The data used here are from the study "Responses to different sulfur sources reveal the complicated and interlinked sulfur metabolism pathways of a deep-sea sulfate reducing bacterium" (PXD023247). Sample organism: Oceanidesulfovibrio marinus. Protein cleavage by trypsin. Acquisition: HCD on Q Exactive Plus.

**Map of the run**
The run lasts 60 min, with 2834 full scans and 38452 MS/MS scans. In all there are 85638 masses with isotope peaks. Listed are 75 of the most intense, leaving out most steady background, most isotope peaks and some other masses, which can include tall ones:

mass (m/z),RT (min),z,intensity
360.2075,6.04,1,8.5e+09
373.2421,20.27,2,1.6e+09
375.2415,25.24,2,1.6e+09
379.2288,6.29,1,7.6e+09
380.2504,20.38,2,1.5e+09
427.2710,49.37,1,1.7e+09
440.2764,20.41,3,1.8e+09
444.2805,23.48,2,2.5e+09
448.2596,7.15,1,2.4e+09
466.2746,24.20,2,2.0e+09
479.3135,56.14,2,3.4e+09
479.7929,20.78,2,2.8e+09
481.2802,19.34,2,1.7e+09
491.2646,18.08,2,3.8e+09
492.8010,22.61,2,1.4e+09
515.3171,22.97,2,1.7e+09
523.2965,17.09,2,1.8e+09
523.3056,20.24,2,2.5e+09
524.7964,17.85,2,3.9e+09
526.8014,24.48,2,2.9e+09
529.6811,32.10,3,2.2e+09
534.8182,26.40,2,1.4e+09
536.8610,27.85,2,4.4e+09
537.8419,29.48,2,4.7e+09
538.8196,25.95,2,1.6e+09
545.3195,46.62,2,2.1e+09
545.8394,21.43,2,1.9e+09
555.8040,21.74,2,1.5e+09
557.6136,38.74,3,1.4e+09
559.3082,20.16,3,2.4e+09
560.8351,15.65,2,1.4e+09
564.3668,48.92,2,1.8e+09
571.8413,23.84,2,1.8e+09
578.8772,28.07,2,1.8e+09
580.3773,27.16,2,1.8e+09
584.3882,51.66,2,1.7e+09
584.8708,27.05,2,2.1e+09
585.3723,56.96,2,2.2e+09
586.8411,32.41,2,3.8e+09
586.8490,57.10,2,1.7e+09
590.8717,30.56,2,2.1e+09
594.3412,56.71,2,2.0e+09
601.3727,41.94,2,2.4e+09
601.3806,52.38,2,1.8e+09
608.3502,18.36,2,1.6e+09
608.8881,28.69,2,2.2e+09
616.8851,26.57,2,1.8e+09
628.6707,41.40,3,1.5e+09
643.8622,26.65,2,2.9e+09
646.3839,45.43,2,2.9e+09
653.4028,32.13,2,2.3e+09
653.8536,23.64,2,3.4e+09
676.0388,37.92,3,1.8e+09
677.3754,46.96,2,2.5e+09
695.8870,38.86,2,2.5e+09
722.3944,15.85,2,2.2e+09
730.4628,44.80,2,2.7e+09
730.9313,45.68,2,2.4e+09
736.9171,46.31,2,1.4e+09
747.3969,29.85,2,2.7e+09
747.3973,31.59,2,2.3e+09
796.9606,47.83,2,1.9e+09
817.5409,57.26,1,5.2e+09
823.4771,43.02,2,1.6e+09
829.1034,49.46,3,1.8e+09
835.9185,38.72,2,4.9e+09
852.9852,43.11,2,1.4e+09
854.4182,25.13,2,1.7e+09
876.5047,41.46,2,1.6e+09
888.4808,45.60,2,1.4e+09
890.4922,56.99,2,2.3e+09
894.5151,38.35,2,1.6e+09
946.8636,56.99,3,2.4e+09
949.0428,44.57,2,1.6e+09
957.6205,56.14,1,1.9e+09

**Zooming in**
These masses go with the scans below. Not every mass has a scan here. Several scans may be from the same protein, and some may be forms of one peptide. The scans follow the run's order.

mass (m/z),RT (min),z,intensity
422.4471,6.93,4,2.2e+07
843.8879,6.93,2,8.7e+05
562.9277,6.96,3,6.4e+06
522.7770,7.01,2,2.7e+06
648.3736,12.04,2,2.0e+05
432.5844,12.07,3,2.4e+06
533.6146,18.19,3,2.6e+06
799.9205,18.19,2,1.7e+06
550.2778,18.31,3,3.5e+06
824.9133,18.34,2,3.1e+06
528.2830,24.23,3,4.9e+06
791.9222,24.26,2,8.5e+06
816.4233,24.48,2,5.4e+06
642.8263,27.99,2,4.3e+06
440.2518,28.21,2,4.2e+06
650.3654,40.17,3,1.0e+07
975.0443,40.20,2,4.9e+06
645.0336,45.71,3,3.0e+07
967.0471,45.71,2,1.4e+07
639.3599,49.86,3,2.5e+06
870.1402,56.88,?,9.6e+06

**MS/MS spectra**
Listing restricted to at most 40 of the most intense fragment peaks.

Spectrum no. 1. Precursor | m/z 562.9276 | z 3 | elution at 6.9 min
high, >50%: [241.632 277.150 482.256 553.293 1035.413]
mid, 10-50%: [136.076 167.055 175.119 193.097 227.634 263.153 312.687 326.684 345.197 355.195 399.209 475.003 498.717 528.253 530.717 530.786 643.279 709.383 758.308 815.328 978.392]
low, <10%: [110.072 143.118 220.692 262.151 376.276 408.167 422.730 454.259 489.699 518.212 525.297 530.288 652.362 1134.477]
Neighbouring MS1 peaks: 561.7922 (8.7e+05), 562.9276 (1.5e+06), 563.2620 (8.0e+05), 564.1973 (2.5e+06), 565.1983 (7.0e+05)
Fragment assignments:
* 277.150 = b3^2+
* 241.632 = b2^2+
* 482.256 = b2
* 553.293 = b3
* 1035.413 = y9
* 815.328 = y7
* 136.076 = Y immonium
* 355.195 = b5^2+
* 528.253 = y4
* 643.279 = y5
* 709.383 = b5
* 326.684 = b4^2+
* 399.209 = y3
* 978.392 = y8
* 345.197 = b1
* 758.308 = y6
* 175.119 = y1
* 262.151 = y2
* 652.362 = b4
* 408.167 = y7^2+
* 518.212 = y9^2+
* 489.699 = y8^2+
* 525.297 = a3
* 110.072 = H immonium
* 1134.477 = y10
* 454.259 = a2
First choice: (tmt)-DHAVGYGDDEHSR
Est. probability: 99%
Protein: Threonine aldolase (DQK91_20705, A0A6P1ZE43)

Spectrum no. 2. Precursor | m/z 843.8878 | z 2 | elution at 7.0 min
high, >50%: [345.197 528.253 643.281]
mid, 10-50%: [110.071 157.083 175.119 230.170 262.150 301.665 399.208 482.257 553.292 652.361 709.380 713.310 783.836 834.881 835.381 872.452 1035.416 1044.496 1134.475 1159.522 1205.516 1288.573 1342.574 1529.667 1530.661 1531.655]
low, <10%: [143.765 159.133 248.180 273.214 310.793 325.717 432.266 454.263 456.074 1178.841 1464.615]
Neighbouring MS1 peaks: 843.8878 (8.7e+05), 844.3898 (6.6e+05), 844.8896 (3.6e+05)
Same neutral mass as scan 1, at another charge and at about the same time. The peaks in common include that scan's b5, y1, y2, y3, y4, y5, y9 and y10.
Fragment assignments:
* 345.197 = b1
* 528.253 = y4
* 643.281 = y5
* 835.381 = prec-NH3^2+
* 652.361 = b4
* 553.292 = b3
* 482.257 = b2
* 399.208 = y3
* 175.119 = y1
* 1342.574 = y12
* 834.881 = prec-H2O^2+
* 1035.416 = y9
* 1159.522 = b9
* 230.170 = tag ion
* 1205.516 = y11
* 1134.475 = y10
* 1044.496 = b8
* 110.071 = H immonium
* 262.150 = y2
* 1288.573 = b10
* 713.310 = b11^2+
* 872.452 = b6
* 709.380 = b5
* 454.263 = a2
First choice: (tmt)-DHAVGYGDDEHSR
Est. probability: 99%
Protein: Threonine aldolase (DQK91_20705, A0A6P1ZE43)

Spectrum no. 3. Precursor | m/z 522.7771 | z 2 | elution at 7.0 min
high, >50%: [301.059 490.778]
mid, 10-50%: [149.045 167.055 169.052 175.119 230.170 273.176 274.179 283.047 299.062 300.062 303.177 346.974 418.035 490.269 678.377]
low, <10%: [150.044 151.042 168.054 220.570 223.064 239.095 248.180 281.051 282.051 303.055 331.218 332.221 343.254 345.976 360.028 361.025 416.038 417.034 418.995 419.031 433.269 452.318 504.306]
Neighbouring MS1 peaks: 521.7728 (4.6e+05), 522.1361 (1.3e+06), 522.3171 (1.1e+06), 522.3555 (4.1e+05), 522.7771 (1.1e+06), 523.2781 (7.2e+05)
Fragment assignments:
* 490.778 = prec-CH4SO^2+
* 303.177 = y3
* 175.119 = y1
* 230.170 = tag ion
* 678.377 = b4-CH4SO
* 452.318 = a2
* 343.254 = b1
First choice: (tmt)-LHM(ox)DGAR
Est. probability: 90%
Protein: Threonine aldolase (DQK91_20705, A0A6P1ZE43)

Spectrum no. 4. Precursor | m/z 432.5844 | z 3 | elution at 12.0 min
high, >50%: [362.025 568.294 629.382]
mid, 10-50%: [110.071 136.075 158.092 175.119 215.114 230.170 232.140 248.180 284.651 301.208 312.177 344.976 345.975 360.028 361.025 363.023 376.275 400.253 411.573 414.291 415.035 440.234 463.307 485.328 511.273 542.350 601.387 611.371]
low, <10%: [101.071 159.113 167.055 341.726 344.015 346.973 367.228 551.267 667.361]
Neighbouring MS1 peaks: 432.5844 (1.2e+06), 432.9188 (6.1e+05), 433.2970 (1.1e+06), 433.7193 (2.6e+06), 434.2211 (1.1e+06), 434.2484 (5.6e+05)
Fragment assignments:
* 568.294 = y5
* 629.382 = b5
* 175.119 = y1
* 110.071 = H immonium
* 542.350 = b4
* 230.170 = tag ion
* 611.371 = b5-H2O
* 414.291 = b2
* 301.208 = b1
* 485.328 = b3
* 284.651 = y5^2+
* 158.092 = y1-NH3
* 511.273 = y4
* 312.177 = y2
* 440.234 = y3
* 601.387 = a5
* 551.267 = y5-NH3
* 101.071 = Q immonium
* 667.361 = y6
First choice: (tmt)-AIAGSVGAQHR
Est. probability: 99%
Protein: Nicotinate-nucleotide--dimethylbenzimidazole phosphoribosyltransferase (cobT, A0A6P1ZD86)

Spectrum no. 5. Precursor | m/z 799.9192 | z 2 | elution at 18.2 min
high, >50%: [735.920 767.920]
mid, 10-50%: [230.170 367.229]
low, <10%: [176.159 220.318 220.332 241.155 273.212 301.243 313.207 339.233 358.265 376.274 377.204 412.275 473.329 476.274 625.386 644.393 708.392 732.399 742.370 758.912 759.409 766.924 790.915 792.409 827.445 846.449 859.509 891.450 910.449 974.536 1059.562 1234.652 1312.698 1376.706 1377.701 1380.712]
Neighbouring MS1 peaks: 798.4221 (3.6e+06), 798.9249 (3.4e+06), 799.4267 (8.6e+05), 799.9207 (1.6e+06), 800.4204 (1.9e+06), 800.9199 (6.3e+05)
Fragment assignments:
* 767.920 = prec-CH4SO^2+
* 230.170 = tag ion
* 376.274 = y1
* 827.445 = b6-CH4SO
* 708.392 = y4
* 358.265 = y1-H2O
* 644.393 = y4-CH4SO
* 377.204 = b1
* 846.449 = y6-CH4SO
* 412.275 = b2-CH4SO
* 625.386 = b4-CH4SO
* 476.274 = b2
* 790.915 = prec-H2O^2+
* 891.450 = b6
* 910.449 = y6
* 1059.562 = y8-CH4SO
First choice: (tmt)-M(ox)VNVSDNAM(ox)K(tmt)
Est. probability: 90%
Protein: Adhesin (DQK91_06585, A0A6P1ZI98)

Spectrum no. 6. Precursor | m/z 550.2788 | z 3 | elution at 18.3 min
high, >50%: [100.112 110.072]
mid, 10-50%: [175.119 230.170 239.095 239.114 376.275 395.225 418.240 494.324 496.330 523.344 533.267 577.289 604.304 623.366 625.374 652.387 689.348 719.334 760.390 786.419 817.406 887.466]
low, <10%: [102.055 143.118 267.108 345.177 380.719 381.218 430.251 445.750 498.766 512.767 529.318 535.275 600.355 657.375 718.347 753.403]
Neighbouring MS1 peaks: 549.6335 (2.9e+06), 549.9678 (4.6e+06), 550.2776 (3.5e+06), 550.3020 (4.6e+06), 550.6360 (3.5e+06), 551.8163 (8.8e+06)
Fragment assignments:
* 817.406 = b7
* 418.240 = y4
* 719.334 = y7
* 230.170 = tag ion
* 604.304 = y6
* 175.119 = y1
* 760.390 = b6
* 577.289 = y13-H2O^2+
* 689.348 = b5
* 533.267 = y5
* 535.275 = b3
* 753.403 = b7-CH4SO
First choice: (tmt)-M(ox)TGPGAGLDAN(deam)GVSR
Est. probability: 98%
Protein: Nicotinate-nucleotide--dimethylbenzimidazole phosphoribosyltransferase (cobT, A0A6P1ZD86)

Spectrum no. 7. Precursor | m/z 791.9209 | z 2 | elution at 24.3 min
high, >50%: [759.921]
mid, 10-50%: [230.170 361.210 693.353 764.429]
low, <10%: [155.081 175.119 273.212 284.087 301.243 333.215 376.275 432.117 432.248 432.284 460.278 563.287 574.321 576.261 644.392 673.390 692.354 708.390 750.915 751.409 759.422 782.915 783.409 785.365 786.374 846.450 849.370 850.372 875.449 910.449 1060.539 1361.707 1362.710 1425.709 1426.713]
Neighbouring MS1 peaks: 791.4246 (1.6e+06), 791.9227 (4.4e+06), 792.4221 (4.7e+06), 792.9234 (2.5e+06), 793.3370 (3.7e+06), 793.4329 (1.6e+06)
Against scan 5, the neutral mass is about 16.00 Da lighter. The peaks in common include scan 5's y1, y4 and y6. Moved by the same mass: that scan's b1 to 361.210, b2 to 460.278, b6 to 875.449.
Fragment assignments:
* 759.921 = prec-CH4SO^2+
* 230.170 = tag ion
* 361.210 = b1
* 460.278 = b2
* 376.275 = y1
* 875.449 = b6
* 644.392 = y4-CH4SO
* 574.321 = b3
* 673.390 = b4
* 783.409 = prec-NH3^2+
* 708.390 = y4
* 846.450 = y6-CH4SO
* 333.215 = a1
* 782.915 = prec-H2O^2+
* 910.449 = y6
* 432.284 = a2
* 759.422 = y5-CH4SO
First choice: (tmt)-MVNVSDNAM(ox)K(tmt)
Est. probability: 99%
Protein: Adhesin (DQK91_06585, A0A6P1ZI98)

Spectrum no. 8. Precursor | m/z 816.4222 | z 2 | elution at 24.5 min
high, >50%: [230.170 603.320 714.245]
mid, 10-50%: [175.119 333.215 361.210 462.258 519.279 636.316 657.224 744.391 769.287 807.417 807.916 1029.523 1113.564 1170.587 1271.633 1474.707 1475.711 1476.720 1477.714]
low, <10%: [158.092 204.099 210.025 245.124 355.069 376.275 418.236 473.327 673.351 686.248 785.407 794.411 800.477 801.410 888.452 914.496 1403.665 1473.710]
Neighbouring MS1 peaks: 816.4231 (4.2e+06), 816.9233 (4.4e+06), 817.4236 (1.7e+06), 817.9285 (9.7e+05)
Fragment assignments:
* 603.320 = y6
* 230.170 = tag ion
* 361.210 = b1
* 1029.523 = b9
* 807.916 = prec-H2O^2+ iso1
* 462.258 = b2
* 1271.633 = b12
* 175.119 = y1
* 807.417 = prec-H2O^2+
* 519.279 = b3
* 636.316 = y14^2+
* 1170.587 = y13
* 333.215 = a1
* 1113.564 = y12
* 744.391 = b6
* 888.452 = y9
* 245.124 = y2-NH3
* 801.410 = b7
* 418.236 = y4
* 914.496 = b8
* 158.092 = y1-NH3
* 673.351 = b5
First choice: (tmt)-MTGPGAGLDANGVSR
Est. probability: 99%
Protein: Nicotinate-nucleotide--dimethylbenzimidazole phosphoribosyltransferase (cobT, A0A6P1ZD86)

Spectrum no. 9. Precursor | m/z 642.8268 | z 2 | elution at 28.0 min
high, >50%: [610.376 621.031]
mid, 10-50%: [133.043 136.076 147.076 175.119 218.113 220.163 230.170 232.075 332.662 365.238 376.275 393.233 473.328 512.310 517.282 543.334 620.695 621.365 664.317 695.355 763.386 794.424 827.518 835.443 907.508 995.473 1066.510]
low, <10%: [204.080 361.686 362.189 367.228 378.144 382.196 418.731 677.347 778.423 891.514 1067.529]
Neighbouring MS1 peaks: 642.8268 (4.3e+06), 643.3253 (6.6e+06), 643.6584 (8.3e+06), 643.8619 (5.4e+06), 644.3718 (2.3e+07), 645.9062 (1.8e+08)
Fragment assignments:
* 230.170 = tag ion
* 147.076 = y1
* 794.424 = b5
* 695.355 = b4
* 218.113 = y2
* 133.043 = C(cam) immonium
* 907.508 = b6
* 136.076 = Y immonium
* 378.144 = y3
* 1067.529 = b7
* 677.347 = b4-H2O
First choice: (tmt)-SYQSVIC(cam)AQ
Est. probability: 95%
Protein: Threonine aldolase (DQK91_20705, A0A6P1ZE43)

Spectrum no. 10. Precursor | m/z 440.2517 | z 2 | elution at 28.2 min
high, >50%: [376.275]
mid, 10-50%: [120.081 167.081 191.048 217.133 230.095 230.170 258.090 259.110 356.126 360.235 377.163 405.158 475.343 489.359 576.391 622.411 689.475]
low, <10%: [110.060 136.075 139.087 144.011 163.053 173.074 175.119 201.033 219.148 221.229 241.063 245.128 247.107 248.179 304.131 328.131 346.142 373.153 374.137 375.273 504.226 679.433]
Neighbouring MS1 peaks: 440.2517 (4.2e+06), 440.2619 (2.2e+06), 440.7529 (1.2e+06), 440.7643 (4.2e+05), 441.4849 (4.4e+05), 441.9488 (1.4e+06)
Fragment assignments: nothing assigned
First choice: no peptide assigned

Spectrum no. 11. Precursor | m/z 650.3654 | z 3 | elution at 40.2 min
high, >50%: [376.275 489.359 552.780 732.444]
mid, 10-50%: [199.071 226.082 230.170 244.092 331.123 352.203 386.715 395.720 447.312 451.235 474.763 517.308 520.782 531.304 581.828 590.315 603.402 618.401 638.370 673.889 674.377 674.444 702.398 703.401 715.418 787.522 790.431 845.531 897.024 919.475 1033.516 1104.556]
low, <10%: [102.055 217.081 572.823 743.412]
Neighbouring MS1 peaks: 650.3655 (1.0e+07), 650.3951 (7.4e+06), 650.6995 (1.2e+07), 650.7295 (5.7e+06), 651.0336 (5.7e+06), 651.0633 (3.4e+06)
Fragment assignments:
* 376.275 = y1
* 732.444 = y4
* 489.359 = y2
* 703.401 = b4
* 618.401 = y3
* 230.170 = tag ion
* 244.092 = internal EN
* 1104.556 = b8
* 590.315 = b3
* 226.082 = internal EN-H2O
* 919.475 = b6
* 845.531 = y5
* 790.431 = b5
* 331.123 = internal SEN
* 715.418 = y4-NH3
* 199.071 = internal SE-H2O
* 1033.516 = b7
* 217.081 = internal SE
* 102.055 = E immonium
First choice: (tmt)-M(ox)VNISENAINELK(tmt)
Est. probability: 99%
Protein: a variant or close relative of Adhesin (DQK91_06585, A0A6P1ZI98)

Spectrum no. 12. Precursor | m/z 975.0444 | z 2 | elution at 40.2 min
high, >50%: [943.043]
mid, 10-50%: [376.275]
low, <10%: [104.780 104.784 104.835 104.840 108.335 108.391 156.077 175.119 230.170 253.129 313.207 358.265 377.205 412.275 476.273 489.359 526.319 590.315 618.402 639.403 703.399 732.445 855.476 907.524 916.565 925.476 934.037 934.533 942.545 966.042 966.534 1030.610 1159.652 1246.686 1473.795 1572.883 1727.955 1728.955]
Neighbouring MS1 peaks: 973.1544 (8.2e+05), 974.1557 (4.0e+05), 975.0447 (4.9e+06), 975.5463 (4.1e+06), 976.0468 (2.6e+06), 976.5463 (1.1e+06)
The same neutral mass as scan 11, at another charge and at about the same time. Shared peaks include scan 11's b3, b4, y1, y2, y3 and y4.
Fragment assignments:
* 943.043 = prec-CH4SO^2+
* 376.275 = y1
* 230.170 = tag ion
* 489.359 = y2
* 966.534 = prec-NH3^2+
* 377.205 = b1
* 1246.686 = y9
* 732.445 = y4
* 358.265 = y1-H2O
* 703.399 = b4
* 639.403 = b4-CH4SO
* 526.319 = b3-CH4SO
* 1030.610 = y7
* 916.565 = y6
* 590.315 = b3
* 855.476 = b6-CH4SO
* 618.402 = y3
* 412.275 = b2-CH4SO
* 476.273 = b2
* 966.042 = prec-H2O^2+
* 1572.883 = y12
* 1159.652 = y8
First choice: (tmt)-M(ox)VNISENAINELK(tmt)
Est. probability: 99%
Protein: a variant or close relative of Adhesin (DQK91_06585, A0A6P1ZI98)

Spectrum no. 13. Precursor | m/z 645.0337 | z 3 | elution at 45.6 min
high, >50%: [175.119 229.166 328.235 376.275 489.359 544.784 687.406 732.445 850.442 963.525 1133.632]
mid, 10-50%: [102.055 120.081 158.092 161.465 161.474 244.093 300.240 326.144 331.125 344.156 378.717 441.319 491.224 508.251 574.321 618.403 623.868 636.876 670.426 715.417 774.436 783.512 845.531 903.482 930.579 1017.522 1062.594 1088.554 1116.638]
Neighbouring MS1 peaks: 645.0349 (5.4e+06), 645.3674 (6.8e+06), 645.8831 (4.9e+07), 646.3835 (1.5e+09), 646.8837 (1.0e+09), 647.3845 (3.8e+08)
Relative to scan 12, this peptide measures about 15.99 Da lighter. Shared peaks include that scan's y1, y2, y3 and y4. Shifted by that mass: that scan's b3 to 574.321, b4 to 687.406.
Fragment assignments:
* 732.445 = y4
* 376.275 = y1
* 489.359 = y2
* 687.406 = b4
* 574.321 = b3
* 618.403 = y3
* 774.436 = b5
* 903.482 = b6
* 1088.554 = b8
* 1017.522 = b7
* 102.055 = E immonium
* 331.125 = internal SEN
* 845.531 = y5
* 715.417 = y4-NH3
First choice: (tmt)-MVNISENAINELK(tmt)
Est. probability: 99%
Protein: a variant or close relative of Adhesin (DQK91_06585, A0A6P1ZI98)

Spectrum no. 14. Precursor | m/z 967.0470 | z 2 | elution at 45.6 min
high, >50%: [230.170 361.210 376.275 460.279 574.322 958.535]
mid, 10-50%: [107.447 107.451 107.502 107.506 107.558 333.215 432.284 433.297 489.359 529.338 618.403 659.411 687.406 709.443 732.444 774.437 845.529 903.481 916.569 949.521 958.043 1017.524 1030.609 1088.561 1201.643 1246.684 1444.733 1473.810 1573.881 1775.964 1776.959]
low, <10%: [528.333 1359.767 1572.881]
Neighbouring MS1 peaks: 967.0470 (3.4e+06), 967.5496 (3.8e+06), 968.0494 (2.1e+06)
Same neutral mass as scan 13, at another charge and at about the same time. Recurring here: scan 13's b6, b7, b8, y1, y2, y3, y4 and y5.
Fragment assignments:
* 230.170 = tag ion
* 376.275 = y1
* 958.535 = prec-NH3^2+
* 361.210 = b1
* 574.322 = b3
* 460.279 = b2
* 489.359 = y2
* 687.406 = b4
* 1246.684 = y9
* 732.444 = y4
* 333.215 = a1
* 1088.561 = b8
* 1473.810 = y11
* 958.043 = prec-H2O^2+
* 903.481 = b6
* 1030.609 = y7
* 659.411 = a4
* 618.403 = y3
* 774.437 = b5
* 845.529 = y5
* 1201.643 = b9
* 1017.524 = b7
* 1444.733 = b11
* 916.569 = y6
* 432.284 = a2
* 1573.881 = y12 iso1
* 1572.881 = y12
* 1359.767 = y10
First choice: (tmt)-MVNISENAINELK(tmt)
Est. probability: 99%
Protein: a variant or close relative of Adhesin (DQK91_06585, A0A6P1ZI98)

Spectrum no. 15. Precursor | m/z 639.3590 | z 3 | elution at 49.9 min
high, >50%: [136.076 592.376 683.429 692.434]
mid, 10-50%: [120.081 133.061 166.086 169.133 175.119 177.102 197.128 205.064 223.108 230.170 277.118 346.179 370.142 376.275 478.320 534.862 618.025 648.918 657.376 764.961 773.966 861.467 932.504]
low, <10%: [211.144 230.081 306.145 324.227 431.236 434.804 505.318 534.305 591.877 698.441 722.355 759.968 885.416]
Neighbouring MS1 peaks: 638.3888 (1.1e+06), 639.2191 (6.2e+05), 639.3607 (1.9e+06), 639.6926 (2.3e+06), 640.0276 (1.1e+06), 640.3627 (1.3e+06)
Fragment assignments:
* 592.376 = b7^2+
* 136.076 = Y immonium
* 683.429 = b9-H2O^2+
* 692.434 = b9^2+
* 120.081 = F immonium
* 648.918 = b8^2+
* 166.086 = y1
* 223.108 = y2
* 618.025 = prec-CH4SO^3+
* 764.961 = b10-H2O^2+
* 370.142 = y3
* 230.170 = tag ion
* 478.320 = b5^2+
* 534.862 = b6^2+
* 205.064 = internal M(ox)G
* 773.966 = b10^2+
* 306.145 = y3-CH4SO
* 434.804 = b4^2+
* 211.144 = internal PI
First choice: (tmt)-AK(tmt)PISIDLSYM(ox)GF
Est. probability: 80%
Lower-ranked matches: (tmt)-AK(tmt)PISIDISYM(ox)GF, probability 20%
The sequence fits with Ile and with Leu.
Protein: Adhesin (DQK91_06585, A0A6P1ZI98)

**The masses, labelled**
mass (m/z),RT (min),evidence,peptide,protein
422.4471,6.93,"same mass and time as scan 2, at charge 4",(tmt)-DHAVGYGDDEHSR,Threonine aldolase (A0A6P1ZE43)
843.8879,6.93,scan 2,(tmt)-DHAVGYGDDEHSR,Threonine aldolase (A0A6P1ZE43)
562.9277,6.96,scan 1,(tmt)-DHAVGYGDDEHSR,Threonine aldolase (A0A6P1ZE43)
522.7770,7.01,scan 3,(tmt)-LHM(ox)DGAR,Threonine aldolase (A0A6P1ZE43)
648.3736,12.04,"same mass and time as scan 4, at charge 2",(tmt)-AIAGSVGAQHR,cobT
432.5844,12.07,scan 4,(tmt)-AIAGSVGAQHR,cobT
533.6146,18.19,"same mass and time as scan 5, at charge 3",(tmt)-M(ox)VNVSDNAM(ox)K(tmt),Adhesin (A0A6P1ZI98)
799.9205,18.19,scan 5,(tmt)-M(ox)VNVSDNAM(ox)K(tmt),Adhesin (A0A6P1ZI98)
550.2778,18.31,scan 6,(tmt)-M(ox)TGPGAGLDAN(deam)GVSR,cobT
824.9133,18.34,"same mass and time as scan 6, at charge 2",(tmt)-M(ox)TGPGAGLDAN(deam)GVSR,cobT
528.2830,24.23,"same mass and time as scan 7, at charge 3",(tmt)-MVNVSDNAM(ox)K(tmt),Adhesin (A0A6P1ZI98)
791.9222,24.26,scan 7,(tmt)-MVNVSDNAM(ox)K(tmt),Adhesin (A0A6P1ZI98)
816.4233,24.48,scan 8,(tmt)-MTGPGAGLDANGVSR,cobT
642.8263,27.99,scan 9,(tmt)-SYQSVIC(cam)AQ,Threonine aldolase (A0A6P1ZE43)
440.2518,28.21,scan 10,no label,-
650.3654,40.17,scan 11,(tmt)-M(ox)VNISENAINELK(tmt),a variant or close relative of Adhesin (A0A6P1ZI98)
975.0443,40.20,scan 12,(tmt)-M(ox)VNISENAINELK(tmt),a variant or close relative of Adhesin (A0A6P1ZI98)
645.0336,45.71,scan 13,(tmt)-MVNISENAINELK(tmt),a variant or close relative of Adhesin (A0A6P1ZI98)
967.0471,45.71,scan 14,(tmt)-MVNISENAINELK(tmt),a variant or close relative of Adhesin (A0A6P1ZI98)
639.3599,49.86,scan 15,(tmt)-AK(tmt)PISIDLSYM(ox)GF (I or L uncertain),Adhesin (A0A6P1ZI98)
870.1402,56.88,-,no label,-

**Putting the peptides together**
- Scans 1, 2, 3 and 9: 3 peptides of Threonine aldolase (DQK91_20705, A0A6P1ZE43). These scans cover residues 26-38, 74-82 and 166-172 of its 341 residues.
- Scans 4, 6 and 8: 2 peptides of Nicotinate-nucleotide--dimethylbenzimidazole phosphoribosyltransferase (cobT, A0A6P1ZD86). These scans cover residues 108-118 and 208-222 of its 361 residues.
- Scans 5, 7, 11, 12, 13, 14 and 15: 3 peptides of Adhesin (DQK91_06585, A0A6P1ZI98) or of its close relatives.